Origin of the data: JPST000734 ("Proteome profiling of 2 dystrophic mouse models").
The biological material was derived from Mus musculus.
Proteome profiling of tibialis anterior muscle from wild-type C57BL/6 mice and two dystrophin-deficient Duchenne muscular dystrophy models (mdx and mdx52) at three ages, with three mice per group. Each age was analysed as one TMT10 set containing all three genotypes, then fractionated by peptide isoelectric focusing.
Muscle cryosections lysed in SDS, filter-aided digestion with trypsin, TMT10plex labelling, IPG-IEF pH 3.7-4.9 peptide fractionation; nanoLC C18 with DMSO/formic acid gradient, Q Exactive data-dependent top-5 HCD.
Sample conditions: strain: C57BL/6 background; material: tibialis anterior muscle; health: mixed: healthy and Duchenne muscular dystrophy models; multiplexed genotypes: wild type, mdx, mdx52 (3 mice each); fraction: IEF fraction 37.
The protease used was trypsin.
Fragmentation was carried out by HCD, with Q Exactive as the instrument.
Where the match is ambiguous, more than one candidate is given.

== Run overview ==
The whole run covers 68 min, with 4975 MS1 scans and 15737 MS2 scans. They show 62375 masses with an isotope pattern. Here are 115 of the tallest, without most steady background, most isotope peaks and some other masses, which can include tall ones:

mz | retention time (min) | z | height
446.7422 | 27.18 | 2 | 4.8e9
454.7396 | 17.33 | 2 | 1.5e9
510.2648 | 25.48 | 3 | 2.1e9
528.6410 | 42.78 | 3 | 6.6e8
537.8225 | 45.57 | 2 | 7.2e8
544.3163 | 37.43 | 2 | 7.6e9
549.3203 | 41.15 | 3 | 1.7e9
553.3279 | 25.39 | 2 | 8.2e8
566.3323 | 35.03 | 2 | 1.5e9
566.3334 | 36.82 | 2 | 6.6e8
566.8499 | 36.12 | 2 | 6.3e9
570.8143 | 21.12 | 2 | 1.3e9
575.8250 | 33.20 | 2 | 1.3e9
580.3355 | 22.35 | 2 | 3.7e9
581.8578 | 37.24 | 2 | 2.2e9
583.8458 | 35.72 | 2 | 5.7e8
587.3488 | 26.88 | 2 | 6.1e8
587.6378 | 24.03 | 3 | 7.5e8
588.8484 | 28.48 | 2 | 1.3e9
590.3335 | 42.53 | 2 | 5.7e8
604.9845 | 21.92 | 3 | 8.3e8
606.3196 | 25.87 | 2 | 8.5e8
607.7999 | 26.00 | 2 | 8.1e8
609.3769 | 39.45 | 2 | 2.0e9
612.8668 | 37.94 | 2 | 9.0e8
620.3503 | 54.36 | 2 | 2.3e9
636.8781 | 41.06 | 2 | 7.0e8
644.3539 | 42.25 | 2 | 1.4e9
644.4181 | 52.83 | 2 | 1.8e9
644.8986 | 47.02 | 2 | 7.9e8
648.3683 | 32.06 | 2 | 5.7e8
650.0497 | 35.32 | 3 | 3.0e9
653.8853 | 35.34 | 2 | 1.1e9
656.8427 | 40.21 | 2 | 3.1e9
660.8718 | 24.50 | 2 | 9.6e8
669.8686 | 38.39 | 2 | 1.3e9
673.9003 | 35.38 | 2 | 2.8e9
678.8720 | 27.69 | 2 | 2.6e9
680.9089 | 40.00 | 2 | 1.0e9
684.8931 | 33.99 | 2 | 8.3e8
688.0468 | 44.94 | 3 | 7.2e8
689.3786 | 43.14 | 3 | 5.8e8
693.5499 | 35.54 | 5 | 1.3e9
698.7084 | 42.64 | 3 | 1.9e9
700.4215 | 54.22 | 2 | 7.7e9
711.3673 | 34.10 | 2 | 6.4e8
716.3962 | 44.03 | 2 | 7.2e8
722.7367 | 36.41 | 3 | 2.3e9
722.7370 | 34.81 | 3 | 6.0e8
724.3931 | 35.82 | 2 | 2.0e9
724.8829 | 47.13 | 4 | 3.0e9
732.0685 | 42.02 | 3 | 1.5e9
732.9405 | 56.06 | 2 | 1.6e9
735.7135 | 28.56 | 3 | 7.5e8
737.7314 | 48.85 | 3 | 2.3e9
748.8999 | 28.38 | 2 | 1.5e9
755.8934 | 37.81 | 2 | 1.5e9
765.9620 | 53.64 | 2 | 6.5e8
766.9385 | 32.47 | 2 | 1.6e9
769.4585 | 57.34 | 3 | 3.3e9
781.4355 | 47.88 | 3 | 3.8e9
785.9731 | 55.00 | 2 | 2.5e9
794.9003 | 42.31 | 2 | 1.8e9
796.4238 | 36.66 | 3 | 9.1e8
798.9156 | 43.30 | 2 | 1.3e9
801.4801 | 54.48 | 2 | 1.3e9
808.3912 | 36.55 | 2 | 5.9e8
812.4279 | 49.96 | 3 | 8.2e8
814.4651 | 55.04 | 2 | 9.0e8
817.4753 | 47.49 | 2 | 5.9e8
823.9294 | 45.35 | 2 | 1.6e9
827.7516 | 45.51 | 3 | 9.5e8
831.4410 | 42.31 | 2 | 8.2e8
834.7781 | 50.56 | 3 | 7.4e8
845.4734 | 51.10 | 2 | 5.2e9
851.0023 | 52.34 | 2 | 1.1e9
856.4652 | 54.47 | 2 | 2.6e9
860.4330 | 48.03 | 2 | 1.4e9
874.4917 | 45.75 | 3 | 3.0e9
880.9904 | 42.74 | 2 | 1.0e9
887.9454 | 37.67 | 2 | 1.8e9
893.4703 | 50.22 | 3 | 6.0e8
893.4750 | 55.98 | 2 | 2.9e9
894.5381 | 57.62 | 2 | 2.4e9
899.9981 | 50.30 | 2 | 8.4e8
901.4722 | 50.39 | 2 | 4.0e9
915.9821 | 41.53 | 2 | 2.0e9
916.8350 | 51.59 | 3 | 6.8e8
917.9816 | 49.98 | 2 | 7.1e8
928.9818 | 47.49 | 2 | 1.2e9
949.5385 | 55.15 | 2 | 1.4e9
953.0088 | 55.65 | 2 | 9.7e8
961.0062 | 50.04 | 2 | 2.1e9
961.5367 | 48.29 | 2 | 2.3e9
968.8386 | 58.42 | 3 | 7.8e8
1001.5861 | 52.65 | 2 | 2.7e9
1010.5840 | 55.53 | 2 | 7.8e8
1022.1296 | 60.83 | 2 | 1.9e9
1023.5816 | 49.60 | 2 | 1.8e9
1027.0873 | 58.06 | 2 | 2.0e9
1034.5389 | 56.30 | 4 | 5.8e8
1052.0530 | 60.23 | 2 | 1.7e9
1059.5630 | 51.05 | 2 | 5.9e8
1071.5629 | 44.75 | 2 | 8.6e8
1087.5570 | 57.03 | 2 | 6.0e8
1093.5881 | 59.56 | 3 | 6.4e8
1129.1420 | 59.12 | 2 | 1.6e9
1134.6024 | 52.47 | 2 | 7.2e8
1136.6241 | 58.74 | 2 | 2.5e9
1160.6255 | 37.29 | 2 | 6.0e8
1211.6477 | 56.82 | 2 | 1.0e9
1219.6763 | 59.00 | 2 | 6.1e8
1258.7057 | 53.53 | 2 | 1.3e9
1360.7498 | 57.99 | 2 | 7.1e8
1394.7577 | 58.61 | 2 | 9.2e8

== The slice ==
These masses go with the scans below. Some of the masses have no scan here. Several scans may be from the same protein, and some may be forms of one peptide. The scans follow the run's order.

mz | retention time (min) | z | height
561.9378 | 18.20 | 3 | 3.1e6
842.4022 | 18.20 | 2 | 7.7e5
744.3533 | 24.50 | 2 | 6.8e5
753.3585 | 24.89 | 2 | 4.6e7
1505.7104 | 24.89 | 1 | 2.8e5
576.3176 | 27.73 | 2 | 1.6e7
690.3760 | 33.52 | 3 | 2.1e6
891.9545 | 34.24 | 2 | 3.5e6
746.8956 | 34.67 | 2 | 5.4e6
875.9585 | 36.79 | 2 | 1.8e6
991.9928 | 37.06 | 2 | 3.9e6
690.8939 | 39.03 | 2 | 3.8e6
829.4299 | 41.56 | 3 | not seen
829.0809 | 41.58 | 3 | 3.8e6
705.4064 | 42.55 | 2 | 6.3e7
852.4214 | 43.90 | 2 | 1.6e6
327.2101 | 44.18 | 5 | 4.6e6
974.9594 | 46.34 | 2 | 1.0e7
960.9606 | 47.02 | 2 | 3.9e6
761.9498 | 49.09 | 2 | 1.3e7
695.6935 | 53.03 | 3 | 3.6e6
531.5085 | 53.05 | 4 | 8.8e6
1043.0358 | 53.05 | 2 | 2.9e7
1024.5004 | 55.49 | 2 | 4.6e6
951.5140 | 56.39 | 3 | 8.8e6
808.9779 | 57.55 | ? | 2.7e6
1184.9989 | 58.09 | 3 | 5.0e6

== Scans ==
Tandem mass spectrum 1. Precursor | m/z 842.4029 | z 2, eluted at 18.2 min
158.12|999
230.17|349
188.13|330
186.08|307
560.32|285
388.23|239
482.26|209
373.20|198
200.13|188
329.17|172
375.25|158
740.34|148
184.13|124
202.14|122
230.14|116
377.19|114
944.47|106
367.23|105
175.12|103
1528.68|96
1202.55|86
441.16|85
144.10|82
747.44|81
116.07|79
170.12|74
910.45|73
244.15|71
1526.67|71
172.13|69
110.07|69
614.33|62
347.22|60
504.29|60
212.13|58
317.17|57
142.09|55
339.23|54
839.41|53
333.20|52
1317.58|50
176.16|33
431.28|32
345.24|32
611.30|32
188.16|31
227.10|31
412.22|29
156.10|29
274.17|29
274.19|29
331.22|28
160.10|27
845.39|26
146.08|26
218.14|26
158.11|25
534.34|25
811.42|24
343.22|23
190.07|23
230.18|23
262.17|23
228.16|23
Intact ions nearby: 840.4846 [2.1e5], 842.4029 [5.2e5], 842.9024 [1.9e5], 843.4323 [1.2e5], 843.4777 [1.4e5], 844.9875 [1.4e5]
Matches:
1) [+229.1629]-HDEEVAC[+57.0215]PEGGVR, probability 99%
Peak labels: 175.12 y1 +R, 274.19 y2 +V, 388.23 y4 +GG, 614.33 y6 +PE, 845.39 y8 +AC[+57.0215], 944.47 y9 +V, 1202.55 y11 +EE, 1317.58 y12 +D, 367.23 b1 +[+229.1629]-H, 482.26 b2 +D, 611.30 b3 +E, 740.34 b4 +E, 839.41 b5 +V, 910.45 b6 +A, 339.23 a1, 811.42 a5, 110.07 Imm-H, 230.17 intact tag

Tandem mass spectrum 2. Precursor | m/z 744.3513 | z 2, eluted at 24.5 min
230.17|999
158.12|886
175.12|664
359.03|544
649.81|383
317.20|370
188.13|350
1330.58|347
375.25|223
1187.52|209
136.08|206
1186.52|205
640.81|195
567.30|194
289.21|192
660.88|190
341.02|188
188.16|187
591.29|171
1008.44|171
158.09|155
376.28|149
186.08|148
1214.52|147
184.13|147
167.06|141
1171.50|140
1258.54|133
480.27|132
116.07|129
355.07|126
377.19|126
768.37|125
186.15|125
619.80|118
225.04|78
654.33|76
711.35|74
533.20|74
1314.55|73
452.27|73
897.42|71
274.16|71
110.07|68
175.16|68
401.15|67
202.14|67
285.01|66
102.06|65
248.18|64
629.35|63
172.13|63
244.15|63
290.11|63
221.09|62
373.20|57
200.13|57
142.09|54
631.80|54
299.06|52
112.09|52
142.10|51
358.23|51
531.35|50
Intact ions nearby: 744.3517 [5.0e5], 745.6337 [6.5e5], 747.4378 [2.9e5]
Matches:
1) [+229.1629]-SYSSGGED[-18.0106]GYVR, probability 85%
2) anything else, probability 15%
Peak labels: 175.12 y1 +R, 591.29 y5, 1008.44 y10, 1171.50 y11 +Y, 317.20 b1 +[+229.1629]-S, 480.27 b2 +Y, 567.30 b3 +S, 654.33 b4 +S, 711.35 b5 +G, 768.37 b6 +G, 897.42 b7 +E, 1214.52 b10 +D[-18.0106]GY, 158.09 y1-17, 289.21 a1, 452.27 a2, 1186.52 a10, 102.06 Imm-E, 112.09 Imm-R-17, 136.08 Imm-Y, 230.17 intact tag, 1187.52 a10 M+1

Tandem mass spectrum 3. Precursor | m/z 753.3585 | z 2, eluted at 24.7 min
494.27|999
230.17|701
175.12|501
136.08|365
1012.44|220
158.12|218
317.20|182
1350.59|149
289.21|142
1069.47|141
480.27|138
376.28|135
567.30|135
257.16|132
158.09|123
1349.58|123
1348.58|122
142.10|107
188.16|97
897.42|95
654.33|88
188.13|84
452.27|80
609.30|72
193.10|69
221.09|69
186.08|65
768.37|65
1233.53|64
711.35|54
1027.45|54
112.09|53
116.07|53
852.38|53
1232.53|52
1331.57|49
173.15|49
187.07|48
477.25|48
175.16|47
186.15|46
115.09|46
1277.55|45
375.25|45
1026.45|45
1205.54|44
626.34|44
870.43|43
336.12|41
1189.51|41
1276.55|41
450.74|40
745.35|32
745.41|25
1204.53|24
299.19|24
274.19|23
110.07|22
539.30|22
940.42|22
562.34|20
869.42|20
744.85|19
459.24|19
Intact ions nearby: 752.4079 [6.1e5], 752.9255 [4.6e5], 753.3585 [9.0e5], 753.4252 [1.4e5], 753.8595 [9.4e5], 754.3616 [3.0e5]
Compared with scan 2, this peptide measures about 18.01 Da heavier. Shared peaks include that scan's b1, b2, b3, b4, b5, b6, b7 and y1. Moved by the same mass: scan 2's b10 to 1232.53, y5 to 609.30, y10 to 1026.45, y11 to 1189.51.
Matches:
1) [+229.1629]-SYSSGGEDGYVR, probability 99%
Peak labels: 175.12 y1 +R, 274.19 y2 +V, 494.27 y4 +GY, 609.30 y5 +D, 852.38 y8 +GGE, 1026.45 y10 +SS, 1189.51 y11 +Y, 317.20 b1 +[+229.1629]-S, 480.27 b2 +Y, 567.30 b3 +S, 654.33 b4 +S, 711.35 b5 +G, 768.37 b6 +G, 897.42 b7 +E, 1012.44 b8 +D, 1069.47 b9 +G, 1232.53 b10 +Y, 158.09 y1-17, 257.16 y2-17, 477.25 y4-17, 289.21 a1, 452.27 a2, 539.30 a3, 626.34 a4, 869.42 a7, 1204.53 a10, 744.85 p-17(2+), 187.07 int. GE, 193.10 int. GY-28, 221.09 int. GY, 336.12 int. DGY, 112.09 Imm-R-17, 136.08 Imm-Y, 230.17 intact tag, 745.35 p-17(2+) M+1, 1027.45 y10 M+1, 1233.53 b10 M+1

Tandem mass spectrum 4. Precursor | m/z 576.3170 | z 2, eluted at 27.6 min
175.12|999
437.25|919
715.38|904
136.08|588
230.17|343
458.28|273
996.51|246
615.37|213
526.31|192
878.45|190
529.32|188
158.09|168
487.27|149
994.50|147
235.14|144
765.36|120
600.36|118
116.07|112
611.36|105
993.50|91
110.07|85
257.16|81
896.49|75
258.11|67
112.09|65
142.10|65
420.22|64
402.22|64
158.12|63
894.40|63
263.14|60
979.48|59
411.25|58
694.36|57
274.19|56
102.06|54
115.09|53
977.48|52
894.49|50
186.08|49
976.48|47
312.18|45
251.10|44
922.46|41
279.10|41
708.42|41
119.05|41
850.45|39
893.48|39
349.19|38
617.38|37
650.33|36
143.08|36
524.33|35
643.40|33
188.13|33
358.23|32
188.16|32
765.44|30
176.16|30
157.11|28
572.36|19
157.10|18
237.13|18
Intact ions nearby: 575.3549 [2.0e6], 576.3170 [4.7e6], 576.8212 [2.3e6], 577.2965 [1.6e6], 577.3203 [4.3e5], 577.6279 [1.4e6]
Matches:
1) [+229.1629]-K[+100.0160]AADYVR, probability 90%
Peak labels: 175.12 y1 +R, 274.19 y2 +V, 437.25 y3 +Y, 694.36 y6 +AAD, 458.28 b1 +[+229.1629]-K[+100.0160], 529.32 b2 +A, 600.36 b3 +A, 715.38 b4 +D, 878.45 b5 +Y, 157.11 y1-18, 158.09 y1-17, 257.16 y2-17, 420.22 y3-17, 349.19 b4-18(2+), 572.36 a3, 850.45 a5, 115.09 int. AA-28, 143.08 int. AA, 235.14 int. YV-28, 251.10 int. DY-28, 258.11 int. AAD, 263.14 int. YV, 279.10 int. DY, 112.09 Imm-R-17, 136.08 Imm-Y, 230.17 intact tag

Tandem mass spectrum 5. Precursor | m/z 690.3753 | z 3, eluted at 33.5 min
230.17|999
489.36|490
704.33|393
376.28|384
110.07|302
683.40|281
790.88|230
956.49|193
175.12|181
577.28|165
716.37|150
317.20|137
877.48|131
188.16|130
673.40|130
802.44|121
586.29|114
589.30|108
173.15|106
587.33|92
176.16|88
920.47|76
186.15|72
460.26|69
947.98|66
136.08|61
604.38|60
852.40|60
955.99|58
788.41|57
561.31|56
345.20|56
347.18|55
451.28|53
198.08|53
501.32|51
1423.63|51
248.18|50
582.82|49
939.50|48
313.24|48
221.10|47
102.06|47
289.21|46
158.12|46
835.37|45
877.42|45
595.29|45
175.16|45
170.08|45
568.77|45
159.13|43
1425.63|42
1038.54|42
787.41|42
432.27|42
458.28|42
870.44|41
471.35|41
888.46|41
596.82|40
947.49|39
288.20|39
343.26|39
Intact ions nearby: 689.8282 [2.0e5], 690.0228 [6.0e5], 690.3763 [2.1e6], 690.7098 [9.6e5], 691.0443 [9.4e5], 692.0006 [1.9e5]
Matches:
1) [+229.1629]-SE[+14.0157]EDMK[+229.1629]GSEDLK[+229.1629], probability 85%
2) [+229.1629]-SEE[+14.0157]DMK[+229.1629]GSEDLK[+229.1629], probability 5%
Peak labels (best match): 376.28 y1 +K[+229.1629], 489.36 y2 +L, 604.38 y3 +D, 877.48 y6 +GSE, 683.40 y8(2+) +MK[+229.1629], 317.20 b1 +[+229.1629]-S, 460.26 b2 +E[+14.0157], 589.30 b3 +E, 704.33 b4 +D, 835.37 b5 +M, 596.82 b6(2+) +K[+229.1629], 790.88 b10(2+), 471.35 y2-18, 802.44 y5-18, 289.21 a1, 432.27 a2, 561.31 a3, 102.06 Imm-E, 230.17 intact tag

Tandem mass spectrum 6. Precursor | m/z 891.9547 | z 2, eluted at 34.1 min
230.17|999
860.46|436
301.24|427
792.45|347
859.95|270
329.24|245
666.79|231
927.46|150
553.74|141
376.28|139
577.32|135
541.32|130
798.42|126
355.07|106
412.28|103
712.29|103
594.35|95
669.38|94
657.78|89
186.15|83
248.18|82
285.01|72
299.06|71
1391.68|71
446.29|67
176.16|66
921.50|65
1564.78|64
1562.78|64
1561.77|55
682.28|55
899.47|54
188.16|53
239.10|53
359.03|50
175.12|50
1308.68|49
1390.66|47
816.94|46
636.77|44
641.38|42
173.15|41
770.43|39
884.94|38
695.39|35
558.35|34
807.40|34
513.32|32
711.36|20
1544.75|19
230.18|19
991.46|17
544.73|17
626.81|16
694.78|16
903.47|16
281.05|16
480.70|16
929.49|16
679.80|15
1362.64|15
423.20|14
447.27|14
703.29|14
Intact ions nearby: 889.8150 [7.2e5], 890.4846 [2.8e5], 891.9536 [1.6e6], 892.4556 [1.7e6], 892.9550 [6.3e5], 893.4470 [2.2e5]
Matches:
1) [+229.1629]-VM[+15.9949]EQEEPTW[+31.9898]K[+229.1629], probability 90%
Peak labels: 376.28 y1 +K[+229.1629], 594.35 y2 +W[+31.9898], 695.39 y3 +T, 792.45 y4 +P, 921.50 y5 +E, 329.24 b1 +[+229.1629]-V, 991.46 b6, 903.47 y5-18, 1390.66 y9-64, 412.28 b2-64, 541.32 b3-64, 669.38 b4-64, 798.42 b5-64, 927.46 b6-64, 301.24 a1, 577.32 a3, 859.95 p-64(2+), 230.17 intact tag, 860.46 p-64(2+) M+1

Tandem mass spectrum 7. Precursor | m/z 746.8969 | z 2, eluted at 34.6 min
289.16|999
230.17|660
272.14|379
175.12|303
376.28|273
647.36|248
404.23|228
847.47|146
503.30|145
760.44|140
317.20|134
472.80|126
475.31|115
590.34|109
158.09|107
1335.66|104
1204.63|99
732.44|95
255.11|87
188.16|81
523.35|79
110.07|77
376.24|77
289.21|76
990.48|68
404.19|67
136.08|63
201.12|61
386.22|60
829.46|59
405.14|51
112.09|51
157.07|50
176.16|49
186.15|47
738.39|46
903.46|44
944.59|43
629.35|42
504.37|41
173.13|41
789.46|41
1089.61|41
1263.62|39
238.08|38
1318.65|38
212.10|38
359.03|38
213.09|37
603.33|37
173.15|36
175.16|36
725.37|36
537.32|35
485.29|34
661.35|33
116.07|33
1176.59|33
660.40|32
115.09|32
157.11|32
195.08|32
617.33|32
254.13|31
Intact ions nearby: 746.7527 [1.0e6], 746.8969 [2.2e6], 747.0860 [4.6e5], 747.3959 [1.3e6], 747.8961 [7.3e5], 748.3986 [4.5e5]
Matches:
1) [+229.1629]-SSVSGISLEDNR, probability 99%
Peak labels: 175.12 y1 +R, 289.16 y2 +N, 404.19 y3 +D, 903.46 y8, 990.48 y9 +S, 1176.59 y11 +SV, 317.20 b1 +[+229.1629]-S, 404.23 b2 +S, 503.30 b3 +V, 590.34 b4 +S, 647.36 b5 +G, 760.44 b6 +I, 847.47 b7 +S, 1089.61 b9 +LE, 1204.63 b10 +D, 157.11 y1-18, 158.09 y1-17, 272.14 y2-17, 386.22 b2-18, 485.29 b3-18, 629.35 b5-18, 829.46 b7-18, 289.21 a1, 376.24 a2, 475.31 a3, 732.44 a6, 173.13 int. IS-28, 201.12 int. IS, 112.09 Imm-R-17, 230.17 intact tag

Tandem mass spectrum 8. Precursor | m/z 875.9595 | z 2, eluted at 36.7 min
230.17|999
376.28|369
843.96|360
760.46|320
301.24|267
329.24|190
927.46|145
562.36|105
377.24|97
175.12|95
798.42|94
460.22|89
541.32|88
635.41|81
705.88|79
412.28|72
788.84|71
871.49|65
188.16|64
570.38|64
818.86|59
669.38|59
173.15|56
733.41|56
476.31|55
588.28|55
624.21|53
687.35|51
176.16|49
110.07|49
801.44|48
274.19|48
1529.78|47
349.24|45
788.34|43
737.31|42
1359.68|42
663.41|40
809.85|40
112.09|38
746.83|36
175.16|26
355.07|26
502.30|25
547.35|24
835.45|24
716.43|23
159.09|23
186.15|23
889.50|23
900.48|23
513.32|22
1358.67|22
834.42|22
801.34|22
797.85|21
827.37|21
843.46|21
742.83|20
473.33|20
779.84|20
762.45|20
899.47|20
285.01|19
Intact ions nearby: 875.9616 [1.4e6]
Against scan 6, the neutral mass is about 31.99 Da lighter. Recurring here: that scan's b1 and y1. Moved by the same mass: scan 6's y2 to 562.36, y3 to 663.41, y4 to 760.46, y5 to 889.50.
Matches:
1) [+229.1629]-VM[+15.9949]EQEEPTWK[+229.1629], probability 99%
Peak labels: 376.28 y1 +K[+229.1629], 562.36 y2 +W, 663.41 y3 +T, 760.46 y4 +P, 889.50 y5 +E, 329.24 b1 +[+229.1629]-V, 871.49 y5-18, 1358.67 y9-64, 412.28 b2-64, 541.32 b3-64, 669.38 b4-64, 798.42 b5-64, 927.46 b6-64, 301.24 a1, 843.96 p-64(2+), 159.09 Imm-W, 230.17 intact tag

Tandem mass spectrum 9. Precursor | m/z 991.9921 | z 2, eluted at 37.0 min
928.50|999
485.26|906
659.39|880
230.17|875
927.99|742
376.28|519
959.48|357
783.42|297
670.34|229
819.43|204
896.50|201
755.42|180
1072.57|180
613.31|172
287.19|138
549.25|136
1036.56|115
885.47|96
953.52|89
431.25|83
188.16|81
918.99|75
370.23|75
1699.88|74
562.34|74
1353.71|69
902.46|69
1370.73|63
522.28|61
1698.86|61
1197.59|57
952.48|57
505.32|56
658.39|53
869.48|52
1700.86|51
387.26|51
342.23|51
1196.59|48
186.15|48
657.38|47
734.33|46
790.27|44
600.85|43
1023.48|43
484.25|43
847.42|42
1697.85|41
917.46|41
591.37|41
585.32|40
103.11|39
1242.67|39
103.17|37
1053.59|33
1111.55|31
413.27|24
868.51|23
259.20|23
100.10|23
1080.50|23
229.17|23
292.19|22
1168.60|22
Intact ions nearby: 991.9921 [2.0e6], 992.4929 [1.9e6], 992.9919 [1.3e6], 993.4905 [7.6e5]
Matches:
1) [+229.1629]-GM[+15.9949]DQGLLGM[+15.9949]C[+57.0215]PGEK[+229.1629], probability 99%
Peak labels: 376.28 y1 +K[+229.1629], 505.32 y2 +E, 562.34 y3 +G, 659.39 y4 +P, 819.43 y5 +C[+57.0215], 1023.48 y7 +GM[+15.9949], 287.19 b1 +[+229.1629]-G, 549.25 b3 +M[+15.9949]D, 734.33 b5 +QG, 847.42 b6 +L, 902.46 y6-64, 959.48 y7-64, 1072.57 y8-64, 1242.67 y10-64, 1370.73 y11-64, 370.23 b2-64, 485.26 b3-64, 613.31 b4-64, 670.34 b5-64, 783.42 b6-64, 896.50 b7-64, 259.20 a1, 230.17 intact tag

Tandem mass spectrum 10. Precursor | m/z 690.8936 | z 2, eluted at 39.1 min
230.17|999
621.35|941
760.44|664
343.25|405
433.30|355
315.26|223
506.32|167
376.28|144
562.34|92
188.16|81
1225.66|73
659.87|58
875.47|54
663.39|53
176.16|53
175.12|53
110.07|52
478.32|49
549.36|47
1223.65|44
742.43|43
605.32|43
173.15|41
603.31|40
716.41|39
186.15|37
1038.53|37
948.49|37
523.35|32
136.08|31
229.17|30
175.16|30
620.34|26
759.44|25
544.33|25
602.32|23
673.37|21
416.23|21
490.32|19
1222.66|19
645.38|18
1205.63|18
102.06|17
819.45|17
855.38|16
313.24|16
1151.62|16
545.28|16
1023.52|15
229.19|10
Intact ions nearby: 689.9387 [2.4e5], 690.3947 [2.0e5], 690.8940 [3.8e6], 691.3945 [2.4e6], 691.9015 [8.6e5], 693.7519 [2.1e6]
Matches:
1) [+229.1629]-LYDPTEGK[+229.1629], probability 99%
Peak labels: 376.28 y1 +K[+229.1629], 433.30 y2 +G, 562.34 y3 +E, 663.39 y4 +T, 760.44 y5 +P, 875.47 y6 +D, 1038.53 y7 +Y, 343.25 b1 +[+229.1629]-L, 506.32 b2 +Y, 621.35 b3 +D, 819.45 b5 +PT, 948.49 b6 +E, 544.33 y3-18, 645.38 y4-18, 742.43 y5-18, 315.26 a1, 478.32 a2, 102.06 Imm-E, 136.08 Imm-Y, 230.17 intact tag

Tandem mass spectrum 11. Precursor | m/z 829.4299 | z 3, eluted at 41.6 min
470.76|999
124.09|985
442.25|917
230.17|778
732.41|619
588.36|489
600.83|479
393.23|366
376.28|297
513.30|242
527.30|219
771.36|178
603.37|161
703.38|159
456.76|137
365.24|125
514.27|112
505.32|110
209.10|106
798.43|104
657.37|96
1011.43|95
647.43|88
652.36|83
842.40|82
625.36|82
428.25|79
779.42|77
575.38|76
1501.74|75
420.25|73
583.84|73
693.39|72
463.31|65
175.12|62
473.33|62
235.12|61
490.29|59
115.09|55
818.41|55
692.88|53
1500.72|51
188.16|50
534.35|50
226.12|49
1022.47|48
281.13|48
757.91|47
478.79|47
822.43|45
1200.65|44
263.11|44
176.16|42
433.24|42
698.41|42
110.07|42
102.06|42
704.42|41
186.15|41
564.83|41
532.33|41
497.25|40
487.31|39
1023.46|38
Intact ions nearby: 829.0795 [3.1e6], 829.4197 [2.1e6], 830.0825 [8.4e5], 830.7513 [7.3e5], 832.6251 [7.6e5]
Matches:
1) [+229.1629]-IRESIQEDLAEEAPC[+57.0215]PQGGR via the M+2 peak, probability 80%
2) anything else, probability 20%
Peak labels: 175.12 y1 +R, 514.27 y5, 771.36 y7 +PC[+57.0215], 842.40 y8 +A, 478.79 b6(2+), 1200.65 b8 +ED, 600.83 b8(2+), 657.37 b9(2+) +L, 692.88 b10(2+) +A, 497.25 y5-17, 698.41 b4-17, 102.06 Imm-E, 230.17 intact tag, 693.39 b10(2+) M+1

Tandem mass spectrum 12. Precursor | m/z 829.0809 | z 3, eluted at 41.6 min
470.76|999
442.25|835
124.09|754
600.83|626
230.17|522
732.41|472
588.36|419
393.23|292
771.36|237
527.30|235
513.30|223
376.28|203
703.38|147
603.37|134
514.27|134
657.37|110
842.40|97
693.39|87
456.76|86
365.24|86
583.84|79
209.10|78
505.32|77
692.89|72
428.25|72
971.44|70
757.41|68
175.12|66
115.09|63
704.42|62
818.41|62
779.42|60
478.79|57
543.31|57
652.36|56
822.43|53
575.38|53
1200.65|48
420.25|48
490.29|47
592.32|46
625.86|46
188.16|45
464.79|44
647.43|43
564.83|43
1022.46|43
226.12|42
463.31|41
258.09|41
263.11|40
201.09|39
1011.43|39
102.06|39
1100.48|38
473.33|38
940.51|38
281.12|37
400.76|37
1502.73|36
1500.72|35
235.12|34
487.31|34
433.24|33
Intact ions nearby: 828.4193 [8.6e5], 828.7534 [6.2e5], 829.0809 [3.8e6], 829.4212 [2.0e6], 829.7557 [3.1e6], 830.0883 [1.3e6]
Matches:
1) [+229.1629]-IRESIQEDLAEEAPC[+57.0215]PQGGR via the M+1 peak, probability 90%
Peak labels: 175.12 y1 +R, 514.27 y5, 771.36 y7 +PC[+57.0215], 842.40 y8 +A, 971.44 y9 +E, 1100.48 y10 +E, 478.79 b6(2+), 543.31 b7(2+) +E, 1200.65 b8 +D, 600.83 b8(2+), 657.37 b9(2+) +L, 692.89 b10(2+) +A, 757.41 b11(2+) +E, 592.32 b8-17(2+), 102.06 Imm-E, 230.17 intact tag, 693.39 b10(2+) M+1

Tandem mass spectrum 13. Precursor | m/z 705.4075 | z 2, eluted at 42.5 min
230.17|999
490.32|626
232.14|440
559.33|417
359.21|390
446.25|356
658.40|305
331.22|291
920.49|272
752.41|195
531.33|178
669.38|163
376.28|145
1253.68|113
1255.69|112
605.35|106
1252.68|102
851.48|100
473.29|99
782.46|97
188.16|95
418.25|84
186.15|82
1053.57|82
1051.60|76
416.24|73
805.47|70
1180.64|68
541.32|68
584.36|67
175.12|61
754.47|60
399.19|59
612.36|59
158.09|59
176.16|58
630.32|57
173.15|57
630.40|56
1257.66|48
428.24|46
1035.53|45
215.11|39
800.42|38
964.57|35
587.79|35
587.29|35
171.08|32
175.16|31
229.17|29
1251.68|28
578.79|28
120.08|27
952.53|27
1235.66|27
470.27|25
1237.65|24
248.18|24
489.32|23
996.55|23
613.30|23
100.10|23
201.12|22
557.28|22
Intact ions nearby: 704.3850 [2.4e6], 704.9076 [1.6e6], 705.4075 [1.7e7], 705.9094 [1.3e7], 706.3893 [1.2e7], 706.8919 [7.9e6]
Matches:
1) [+229.1629]-ESLVFDNK[+229.1629], probability 99%
Peak labels: 376.28 y1 +K[+229.1629], 490.32 y2 +N, 605.35 y3 +D, 752.41 y4 +F, 851.48 y5 +V, 964.57 y6 +L, 1051.60 y7 +S, 359.21 b1 +[+229.1629]-E, 446.25 b2 +S, 559.33 b3 +L, 658.40 b4 +V, 805.47 b5 +F, 920.49 b6 +D, 473.29 y2-17, 428.24 b2-18, 541.32 b3-18, 331.22 a1, 418.25 a2, 531.33 a3, 630.40 a4, 201.12 int. SL, 120.08 Imm-F, 230.17 intact tag

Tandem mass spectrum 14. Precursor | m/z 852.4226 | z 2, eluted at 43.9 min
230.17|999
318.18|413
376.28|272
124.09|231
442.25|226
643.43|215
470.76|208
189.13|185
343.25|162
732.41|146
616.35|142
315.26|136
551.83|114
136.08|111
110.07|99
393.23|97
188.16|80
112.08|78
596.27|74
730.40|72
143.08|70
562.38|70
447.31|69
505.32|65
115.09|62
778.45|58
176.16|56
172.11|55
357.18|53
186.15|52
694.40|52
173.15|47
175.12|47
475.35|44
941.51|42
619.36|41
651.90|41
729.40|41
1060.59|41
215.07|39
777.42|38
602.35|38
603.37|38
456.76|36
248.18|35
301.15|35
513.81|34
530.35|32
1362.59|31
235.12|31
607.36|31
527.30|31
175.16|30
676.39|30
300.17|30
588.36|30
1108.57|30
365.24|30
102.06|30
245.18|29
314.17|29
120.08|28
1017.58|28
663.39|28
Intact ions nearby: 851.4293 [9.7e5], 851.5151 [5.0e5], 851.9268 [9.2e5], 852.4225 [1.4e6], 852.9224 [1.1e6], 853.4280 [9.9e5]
Matches:
1) [+229.1629]-IYTSIGEDYDE[+14.0157]R, probability 65%
2) [+229.1629]-IYTSIGEDYDER[+14.0157], probability 25%
Peak labels (best match): 175.12 y1 +R, 318.18 y2 +E[+14.0157], 596.27 y4 +YD, 343.25 b1 +[+229.1629]-I, 607.36 b3 +YT, 694.40 b4 +S, 1108.57 b8, 300.17 y2-18, 301.15 y2-17, 676.39 b4-18, 315.26 a1, 102.06 Imm-E, 136.08 Imm-Y, 230.17 intact tag

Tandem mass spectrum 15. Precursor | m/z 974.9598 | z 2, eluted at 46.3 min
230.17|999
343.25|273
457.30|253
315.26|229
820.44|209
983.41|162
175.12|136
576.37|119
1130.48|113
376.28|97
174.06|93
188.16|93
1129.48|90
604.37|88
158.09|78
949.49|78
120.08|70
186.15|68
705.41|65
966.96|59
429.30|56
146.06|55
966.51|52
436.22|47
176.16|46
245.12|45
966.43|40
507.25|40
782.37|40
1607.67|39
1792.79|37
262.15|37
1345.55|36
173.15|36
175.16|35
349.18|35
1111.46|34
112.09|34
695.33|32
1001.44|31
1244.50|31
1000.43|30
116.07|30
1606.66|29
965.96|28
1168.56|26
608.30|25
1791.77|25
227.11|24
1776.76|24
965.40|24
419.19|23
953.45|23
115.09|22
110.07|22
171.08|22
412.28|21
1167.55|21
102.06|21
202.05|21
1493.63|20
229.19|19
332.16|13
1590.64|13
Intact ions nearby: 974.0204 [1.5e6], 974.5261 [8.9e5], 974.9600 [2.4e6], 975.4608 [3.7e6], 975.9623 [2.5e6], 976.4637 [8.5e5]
Matches:
1) [+229.1629]-LNFTDEW[+31.9898]SSTASSSR, probability 90%
Peak labels: 175.12 y1 +R, 262.15 y2 +S, 349.18 y3 +S, 436.22 y4 +S, 507.25 y5 +A, 608.30 y6 +T, 695.33 y7 +S, 782.37 y8 +S, 1000.43 y9 +W[+31.9898], 1129.48 y10 +E, 1244.50 y11 +D, 1345.55 y12 +T, 1606.66 y14 +NF, 343.25 b1 +[+229.1629]-L, 457.30 b2 +N, 604.37 b3 +F, 705.41 b4 +T, 820.44 b5 +D, 949.49 b6 +E, 1167.55 b7 +W[+31.9898], 158.09 y1-17, 245.12 y2-17, 332.16 y3-17, 419.19 y4-17, 983.41 y9-17, 1111.46 y10-18, 315.26 a1, 429.30 a2, 576.37 a3, 965.96 p-18(2+), 102.06 Imm-E, 112.09 Imm-R-17, 120.08 Imm-F, 230.17 intact tag, 1001.44 y9 M+1, 1130.48 y10 M+1, 1168.56 b7 M+1, 1607.67 y14 M+1

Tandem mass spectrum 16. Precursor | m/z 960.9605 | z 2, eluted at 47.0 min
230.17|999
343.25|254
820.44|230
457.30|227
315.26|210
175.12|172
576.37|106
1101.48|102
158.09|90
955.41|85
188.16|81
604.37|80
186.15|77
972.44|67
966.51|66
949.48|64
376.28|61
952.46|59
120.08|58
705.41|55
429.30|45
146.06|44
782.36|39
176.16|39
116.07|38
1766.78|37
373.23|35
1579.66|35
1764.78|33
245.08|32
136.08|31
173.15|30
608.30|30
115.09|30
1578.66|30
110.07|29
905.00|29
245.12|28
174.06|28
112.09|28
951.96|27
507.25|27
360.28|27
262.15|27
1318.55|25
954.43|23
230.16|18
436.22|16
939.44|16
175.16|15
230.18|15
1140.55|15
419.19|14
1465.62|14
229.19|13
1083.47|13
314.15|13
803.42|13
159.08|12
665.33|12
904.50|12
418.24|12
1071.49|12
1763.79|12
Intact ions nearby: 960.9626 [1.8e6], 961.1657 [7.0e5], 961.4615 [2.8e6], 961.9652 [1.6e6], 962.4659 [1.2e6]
Against scan 15, the neutral mass is about 28.00 Da lighter. Shared peaks include scan 15's b5, b6, y1, y2, y4, y5, y6 and y8. Moved by the same mass: scan 15's y9 to 972.44, y10 to 1101.48, y14 to 1578.66.
Matches:
1) [+229.1629]-LNFTDEW[+3.9949]SSTASSSR, probability 90%
Peak labels: 175.12 y1 +R, 262.15 y2 +S, 436.22 y4 +SS, 507.25 y5 +A, 608.30 y6 +T, 782.36 y8 +SS, 972.44 y9 +W[+3.9949], 1101.48 y10 +E, 1578.66 y14, 343.25 b1 +[+229.1629]-L, 457.30 b2 +N, 604.37 b3 +F, 705.41 b4 +T, 820.44 b5 +D, 949.48 b6 +E, 158.09 y1-17, 245.12 y2-17, 419.19 y4-17, 954.43 y9-18, 955.41 y9-17, 1083.47 y10-18, 803.42 b5-17, 315.26 a1, 429.30 a2, 576.37 a3, 951.96 p-18(2+), 952.46 p-17(2+), 159.08 int. AS, 245.08 int. DE, 112.09 Imm-R-17, 120.08 Imm-F, 230.17 intact tag, 1579.66 y14 M+1

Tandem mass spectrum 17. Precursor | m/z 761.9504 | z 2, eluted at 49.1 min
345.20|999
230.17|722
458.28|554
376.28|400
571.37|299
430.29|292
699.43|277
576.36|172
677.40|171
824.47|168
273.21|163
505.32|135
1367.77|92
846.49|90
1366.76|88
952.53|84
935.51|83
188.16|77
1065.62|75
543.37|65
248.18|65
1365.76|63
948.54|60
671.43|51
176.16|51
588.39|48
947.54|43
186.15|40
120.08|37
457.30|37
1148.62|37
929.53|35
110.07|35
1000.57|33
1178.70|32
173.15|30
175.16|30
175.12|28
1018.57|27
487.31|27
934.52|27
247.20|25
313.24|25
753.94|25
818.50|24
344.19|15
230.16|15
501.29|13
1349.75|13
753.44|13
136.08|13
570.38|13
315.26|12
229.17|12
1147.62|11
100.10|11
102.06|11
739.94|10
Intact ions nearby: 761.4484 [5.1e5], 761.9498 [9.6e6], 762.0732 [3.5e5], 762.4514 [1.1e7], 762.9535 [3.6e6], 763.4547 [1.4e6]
Matches:
1) [+229.1629]-DIIQFTAEK[+229.1629], probability 99%
Peak labels: 376.28 y1 +K[+229.1629], 505.32 y2 +E, 576.36 y3 +A, 677.40 y4 +T, 824.47 y5 +F, 952.53 y6 +Q, 1065.62 y7 +I, 1178.70 y8 +I, 345.20 b1 +[+229.1629]-D, 458.28 b2 +I, 571.37 b3 +I, 699.43 b4 +Q, 846.49 b5 +F, 947.54 b6 +T, 1018.57 b7 +A, 1147.62 b8 +E, 487.31 y2-18, 934.52 y6-18, 935.51 y6-17, 929.53 b6-18, 1000.57 b7-18, 430.29 a2, 543.37 a3, 671.43 a4, 818.50 a5, 753.44 p-17(2+), 102.06 Imm-E, 120.08 Imm-F, 230.17 intact tag

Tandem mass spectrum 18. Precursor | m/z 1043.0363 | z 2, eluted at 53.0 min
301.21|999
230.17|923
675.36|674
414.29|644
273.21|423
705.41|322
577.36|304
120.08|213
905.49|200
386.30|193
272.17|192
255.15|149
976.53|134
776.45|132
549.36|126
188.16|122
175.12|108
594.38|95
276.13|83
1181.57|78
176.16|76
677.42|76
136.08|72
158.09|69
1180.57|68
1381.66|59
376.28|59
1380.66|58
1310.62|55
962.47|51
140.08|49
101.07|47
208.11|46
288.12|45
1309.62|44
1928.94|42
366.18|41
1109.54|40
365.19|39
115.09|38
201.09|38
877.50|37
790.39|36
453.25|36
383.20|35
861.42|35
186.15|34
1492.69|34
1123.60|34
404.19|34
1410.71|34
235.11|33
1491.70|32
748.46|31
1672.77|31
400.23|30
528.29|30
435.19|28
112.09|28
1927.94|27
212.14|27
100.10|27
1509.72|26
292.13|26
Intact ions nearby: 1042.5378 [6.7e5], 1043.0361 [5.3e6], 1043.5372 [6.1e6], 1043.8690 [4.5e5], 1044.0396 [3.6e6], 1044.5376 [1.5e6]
Matches:
1) [+229.1629]-ALYQAEAFTADFQQPR, probability 99%
Peak labels: 175.12 y1 +R, 272.17 y2 +P, 400.23 y3 +Q, 528.29 y4 +Q, 675.36 y5 +F, 790.39 y6 +D, 861.42 y7 +A, 962.47 y8 +T, 1109.54 y9 +F, 1180.57 y10 +A, 1309.62 y11 +E, 1380.66 y12 +A, 301.21 b1 +[+229.1629]-A, 414.29 b2 +L, 577.36 b3 +Y, 705.41 b4 +Q, 776.45 b5 +A, 905.49 b6 +E, 976.53 b7 +A, 1123.60 b8 +F, 1410.71 b11 +TAD, 158.09 y1-17, 255.15 y2-17, 383.20 y3-17, 273.21 a1, 386.30 a2, 549.36 a3, 677.42 a4, 748.46 a5, 877.50 a6, 201.09 int. AE, 276.13 int. FQ, 288.12 int. TAD, 292.13 int. YQ, 404.19 int. FQQ, 435.19 int. FTAD, 101.07 Imm-Q, 112.09 Imm-R-17, 120.08 Imm-F, 136.08 Imm-Y, 230.17 intact tag, 1181.57 y10 M+1, 1310.62 y11 M+1, 1381.66 y12 M+1

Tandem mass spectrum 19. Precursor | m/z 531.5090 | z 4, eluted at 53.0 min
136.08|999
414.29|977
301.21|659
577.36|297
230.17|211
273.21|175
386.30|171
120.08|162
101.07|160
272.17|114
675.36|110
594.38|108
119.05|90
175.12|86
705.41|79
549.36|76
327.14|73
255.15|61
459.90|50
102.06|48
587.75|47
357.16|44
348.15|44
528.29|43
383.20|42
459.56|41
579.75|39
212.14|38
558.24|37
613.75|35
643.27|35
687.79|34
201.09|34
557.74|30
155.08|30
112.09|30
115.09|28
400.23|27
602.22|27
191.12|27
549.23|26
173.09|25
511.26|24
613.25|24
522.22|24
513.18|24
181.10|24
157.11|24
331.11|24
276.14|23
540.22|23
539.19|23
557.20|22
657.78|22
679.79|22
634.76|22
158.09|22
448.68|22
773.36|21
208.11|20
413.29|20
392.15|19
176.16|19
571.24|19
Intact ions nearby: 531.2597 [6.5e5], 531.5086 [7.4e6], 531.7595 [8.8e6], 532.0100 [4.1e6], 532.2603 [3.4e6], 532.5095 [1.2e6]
Compared with scan 18, this peptide measures about 37.95 Da heavier. Recurring here: scan 18's b2, b3, b4, y1, y2, y3, y4 and y5.
Matches:
1) [+229.1629]-ALYQAEAFTADFQQPR + a calcium ion in place of two protons (+37.947 Da) (site open), probability 90%
Peak labels: 175.12 y1 +R, 272.17 y2 +P, 400.23 y3 +Q, 528.29 y4 +Q, 675.36 y5 +F, 301.21 b1 +[+229.1629]-A, 414.29 b2 +L, 577.36 b3 +Y, 705.41 b4 +Q, 157.11 y1-18, 158.09 y1-17, 255.15 y2-17, 383.20 y3-17, 511.26 y4-17, 273.21 a1, 386.30 a2, 549.36 a3, 155.08 int. TA-18, 173.09 int. TA, 201.09 int. AE, 276.14 int. FQ, 101.07 Imm-Q, 102.06 Imm-E, 112.09 Imm-R-17, 120.08 Imm-F, 136.08 Imm-Y, 230.17 intact tag

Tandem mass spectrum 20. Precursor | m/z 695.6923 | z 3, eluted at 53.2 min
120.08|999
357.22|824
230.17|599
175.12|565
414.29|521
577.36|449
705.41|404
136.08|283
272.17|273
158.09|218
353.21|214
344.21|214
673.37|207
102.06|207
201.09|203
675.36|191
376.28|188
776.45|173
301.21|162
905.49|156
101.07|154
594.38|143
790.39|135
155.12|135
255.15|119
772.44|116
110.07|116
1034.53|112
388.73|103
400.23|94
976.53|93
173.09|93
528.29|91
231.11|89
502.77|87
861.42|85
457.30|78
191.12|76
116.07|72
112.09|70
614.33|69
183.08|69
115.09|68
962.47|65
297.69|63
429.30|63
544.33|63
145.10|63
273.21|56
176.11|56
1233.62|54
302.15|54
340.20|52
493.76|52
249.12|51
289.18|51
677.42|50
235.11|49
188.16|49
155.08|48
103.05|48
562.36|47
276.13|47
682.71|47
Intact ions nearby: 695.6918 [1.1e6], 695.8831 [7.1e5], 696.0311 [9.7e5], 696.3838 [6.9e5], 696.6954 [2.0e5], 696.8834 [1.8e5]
Same neutral mass as scan 18, in a different charge state and at about the same time. Recurring here: scan 18's y1, y2, y3, y4, y5, y6, y7 and y8.
Matches:
1) [+229.1629]-ALYQAEAFTADFQQPR, probability 99%
Peak labels: 175.12 y1 +R, 272.17 y2 +P, 400.23 y3 +Q, 528.29 y4 +Q, 675.36 y5 +F, 790.39 y6 +D, 861.42 y7 +A, 962.47 y8 +T, 301.21 b1 +[+229.1629]-A, 414.29 b2 +L, 577.36 b3 +Y, 705.41 b4 +Q, 776.45 b5 +A, 905.49 b6 +E, 976.53 b7 +A, 158.09 y1-17, 255.15 y2-17, 273.21 a1, 677.42 a4, 145.10 int. TA-28, 155.08 int. TA-18, 173.09 int. TA, 183.08 int. AE-18, 201.09 int. AE, 231.11 int. FT-18, 249.12 int. FT, 276.13 int. FQ, 101.07 Imm-Q, 102.06 Imm-E, 112.09 Imm-R-17, 120.08 Imm-F, 136.08 Imm-Y, 230.17 intact tag

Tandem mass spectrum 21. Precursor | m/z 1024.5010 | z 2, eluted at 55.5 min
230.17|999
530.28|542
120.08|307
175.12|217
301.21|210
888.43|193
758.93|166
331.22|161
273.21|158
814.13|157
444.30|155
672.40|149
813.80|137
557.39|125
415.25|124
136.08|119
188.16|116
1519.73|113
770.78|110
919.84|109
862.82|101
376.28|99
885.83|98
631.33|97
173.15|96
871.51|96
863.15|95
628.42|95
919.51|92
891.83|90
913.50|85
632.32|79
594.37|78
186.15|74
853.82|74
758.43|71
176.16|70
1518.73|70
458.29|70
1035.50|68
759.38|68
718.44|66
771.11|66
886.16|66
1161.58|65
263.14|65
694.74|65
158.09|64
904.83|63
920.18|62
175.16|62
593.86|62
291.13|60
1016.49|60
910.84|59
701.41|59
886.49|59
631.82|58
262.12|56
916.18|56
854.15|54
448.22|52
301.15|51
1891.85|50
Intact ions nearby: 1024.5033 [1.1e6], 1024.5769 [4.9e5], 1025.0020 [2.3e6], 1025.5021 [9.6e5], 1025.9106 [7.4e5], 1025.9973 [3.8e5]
Matches:
1) [+229.1629]-ANDTQEFNLSAYFE[+14.0157]R, probability 90%
Peak labels: 175.12 y1 +R, 1518.73 y12, 301.21 b1 +[+229.1629]-A, 415.25 b2 +N, 530.28 b3 +D, 631.33 b4 +T, 759.38 b5 +Q, 888.43 b6 +E, 1035.50 b7 +F, 158.09 y1-17, 301.15 y2-17, 448.22 y3-17, 273.21 a1, 120.08 Imm-F, 136.08 Imm-Y, 230.17 intact tag, 1519.73 y12 M+1

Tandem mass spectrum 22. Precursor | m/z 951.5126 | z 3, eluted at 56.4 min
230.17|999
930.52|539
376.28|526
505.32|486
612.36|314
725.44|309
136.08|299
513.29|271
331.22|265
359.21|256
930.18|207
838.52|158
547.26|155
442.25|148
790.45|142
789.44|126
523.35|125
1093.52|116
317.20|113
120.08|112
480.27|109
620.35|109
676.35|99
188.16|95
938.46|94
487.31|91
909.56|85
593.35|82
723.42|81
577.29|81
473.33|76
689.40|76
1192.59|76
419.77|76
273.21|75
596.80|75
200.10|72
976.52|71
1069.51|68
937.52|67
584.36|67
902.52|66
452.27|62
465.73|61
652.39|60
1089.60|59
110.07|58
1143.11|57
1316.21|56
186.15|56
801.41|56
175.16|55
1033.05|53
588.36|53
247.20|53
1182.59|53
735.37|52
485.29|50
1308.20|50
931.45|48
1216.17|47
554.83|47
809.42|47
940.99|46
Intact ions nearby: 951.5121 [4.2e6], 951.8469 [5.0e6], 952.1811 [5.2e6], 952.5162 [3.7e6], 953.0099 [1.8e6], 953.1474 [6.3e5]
Matches:
1) [+229.1629]-EM[+15.9949]AVLIAQALQTINYGRDDEK[+229.1629], probability 90%
Peak labels: 376.28 y1 +K[+229.1629], 505.32 y2 +E, 620.35 y3 +D, 735.37 y4 +D, 359.21 b1 +[+229.1629]-E, 577.29 b3 +M[+15.9949]A, 676.35 b4 +V, 789.44 b5 +L, 902.52 b6 +I, 487.31 y2-18, 442.25 b2-64, 513.29 b3-64, 612.36 b4-64, 725.44 b5-64, 838.52 b6-64, 909.56 b7-64, 331.22 a1, 930.18 p-64(3+), 136.08 Imm-Y, 230.17 intact tag

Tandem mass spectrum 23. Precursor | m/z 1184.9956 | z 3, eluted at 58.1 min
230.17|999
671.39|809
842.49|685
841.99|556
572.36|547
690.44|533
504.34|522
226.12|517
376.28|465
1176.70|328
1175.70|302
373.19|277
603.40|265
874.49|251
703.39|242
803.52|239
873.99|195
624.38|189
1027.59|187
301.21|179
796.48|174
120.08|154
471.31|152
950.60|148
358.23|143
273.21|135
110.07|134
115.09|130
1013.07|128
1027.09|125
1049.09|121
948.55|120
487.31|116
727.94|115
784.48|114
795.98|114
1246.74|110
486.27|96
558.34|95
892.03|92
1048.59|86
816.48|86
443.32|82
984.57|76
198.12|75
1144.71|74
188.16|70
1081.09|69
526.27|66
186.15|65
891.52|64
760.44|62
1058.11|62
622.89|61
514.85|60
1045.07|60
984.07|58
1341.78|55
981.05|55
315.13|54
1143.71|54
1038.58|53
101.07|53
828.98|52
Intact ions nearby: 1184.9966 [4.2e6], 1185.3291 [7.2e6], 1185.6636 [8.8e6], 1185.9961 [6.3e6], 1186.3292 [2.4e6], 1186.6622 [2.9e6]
Matches:
1) [+229.1629]-AGLSLK[+229.1629]DM[+15.9949]DLIDVNEAFAPQFLSVQK[+229.1629], probability 99%
Peak labels: 376.28 y1 +K[+229.1629], 504.34 y2 +Q, 603.40 y3 +V, 690.44 y4 +S, 803.52 y5 +L, 950.60 y6 +F, 1175.70 y8 +PQ, 1246.74 y9 +A, 301.21 b1 +[+229.1629]-A, 358.23 b2 +G, 471.31 b3 +L, 558.34 b4 +S, 514.85 b6(2+) +LK[+229.1629], 1143.71 b7 +D, 572.36 b7(2+), 703.39 b9(2+) +M[+15.9949]D, 816.48 b11(2+) +LI, 873.99 b12(2+) +D, 1045.07 b15(2+) +VNE, 487.31 y2-17, 1341.78 b9-64, 273.21 a1, 443.32 a3, 315.13 int. NEA, 373.19 int. PQF, 486.27 int. PQFL, 101.07 Imm-Q, 120.08 Imm-F, 230.17 intact tag, 874.49 b12(2+) M+1, 1144.71 b7 M+1, 1176.70 y8 M+1

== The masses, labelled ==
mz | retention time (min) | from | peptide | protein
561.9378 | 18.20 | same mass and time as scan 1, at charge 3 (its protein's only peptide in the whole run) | [+229.1629]-HDEEVAC[+57.0215]PEGGVR | Loxl2 (rests on one peptide)
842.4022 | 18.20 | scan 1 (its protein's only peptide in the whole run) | [+229.1629]-HDEEVAC[+57.0215]PEGGVR | Loxl2 (rests on one peptide)
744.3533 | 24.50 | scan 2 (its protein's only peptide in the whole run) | [+229.1629]-SYSSGGED[-18.0106]GYVR | Eif3i (rests on one peptide)
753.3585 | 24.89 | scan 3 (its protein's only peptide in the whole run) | [+229.1629]-SYSSGGEDGYVR | Eif3i (rests on one peptide)
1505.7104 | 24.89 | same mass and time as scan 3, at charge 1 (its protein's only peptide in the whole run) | [+229.1629]-SYSSGGEDGYVR | Eif3i (rests on one peptide)
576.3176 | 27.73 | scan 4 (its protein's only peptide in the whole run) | [+229.1629]-K[+100.0160]AADYVR | Mpc1 (rests on one peptide)
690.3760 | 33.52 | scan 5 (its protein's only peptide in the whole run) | [+229.1629]-SE[+14.0157]EDMK[+229.1629]GSEDLK[+229.1629] (site uncertain) | Mb (rests on one peptide)
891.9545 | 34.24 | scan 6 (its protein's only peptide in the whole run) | [+229.1629]-VM[+15.9949]EQEEPTW[+31.9898]K[+229.1629] | Abra (rests on one peptide)
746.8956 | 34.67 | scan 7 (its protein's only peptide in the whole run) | [+229.1629]-SSVSGISLEDNR | Pdlim4 (rests on one peptide)
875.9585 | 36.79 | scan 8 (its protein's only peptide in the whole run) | [+229.1629]-VM[+15.9949]EQEEPTWK[+229.1629] | Abra (rests on one peptide)
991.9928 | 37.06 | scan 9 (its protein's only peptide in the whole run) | [+229.1629]-GM[+15.9949]DQGLLGM[+15.9949]C[+57.0215]PGEK[+229.1629] | Fkbp10 (rests on one peptide)
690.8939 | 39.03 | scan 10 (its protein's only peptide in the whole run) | [+229.1629]-LYDPTEGK[+229.1629] | Abcb4 (rests on one peptide)
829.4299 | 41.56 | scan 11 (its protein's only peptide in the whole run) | [+229.1629]-IRESIQEDLAEEAPC[+57.0215]PQGGR via the M+2 peak (uncertain) | Inppl1, if the peptide is right (rests on one peptide)
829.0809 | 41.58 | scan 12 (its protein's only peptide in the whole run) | [+229.1629]-IRESIQEDLAEEAPC[+57.0215]PQGGR via the M+1 peak | Inppl1 (rests on one peptide)
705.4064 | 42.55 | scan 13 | [+229.1629]-ESLVFDNK[+229.1629] | Actn3
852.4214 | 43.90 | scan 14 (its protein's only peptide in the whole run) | [+229.1629]-IYTSIGEDYDE[+14.0157]R (site uncertain) | Phb1 (rests on one peptide)
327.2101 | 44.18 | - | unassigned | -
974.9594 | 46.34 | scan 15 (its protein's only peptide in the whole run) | [+229.1629]-LNFTDEW[+31.9898]SSTASSSR | Dcaf6 (rests on one peptide)
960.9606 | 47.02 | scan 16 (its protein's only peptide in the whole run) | [+229.1629]-LNFTDEW[+3.9949]SSTASSSR | Dcaf6 (rests on one peptide)
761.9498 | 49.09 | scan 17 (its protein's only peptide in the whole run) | [+229.1629]-DIIQFTAEK[+229.1629] | Mocs2 (rests on one peptide)
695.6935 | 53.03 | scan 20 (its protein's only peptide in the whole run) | [+229.1629]-ALYQAEAFTADFQQPR | Serpina3n (rests on one peptide)
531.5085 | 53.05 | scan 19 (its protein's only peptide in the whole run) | [+229.1629]-ALYQAEAFTADFQQPR, carrying a calcium ion in place of two protons (+37.947 Da) at an undetermined site | Serpina3n (rests on one peptide)
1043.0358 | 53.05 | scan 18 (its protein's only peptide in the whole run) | [+229.1629]-ALYQAEAFTADFQQPR | Serpina3n (rests on one peptide)
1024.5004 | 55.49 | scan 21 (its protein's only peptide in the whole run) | [+229.1629]-ANDTQEFNLSAYFE[+14.0157]R | Dusp3 (rests on one peptide)
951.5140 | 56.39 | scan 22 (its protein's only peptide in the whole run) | [+229.1629]-EM[+15.9949]AVLIAQALQTINYGRDDEK[+229.1629] | Impa2 (rests on one peptide)
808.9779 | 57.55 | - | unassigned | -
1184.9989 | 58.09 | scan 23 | [+229.1629]-AGLSLK[+229.1629]DM[+15.9949]DLIDVNEAFAPQFLSVQK[+229.1629] | Acaa2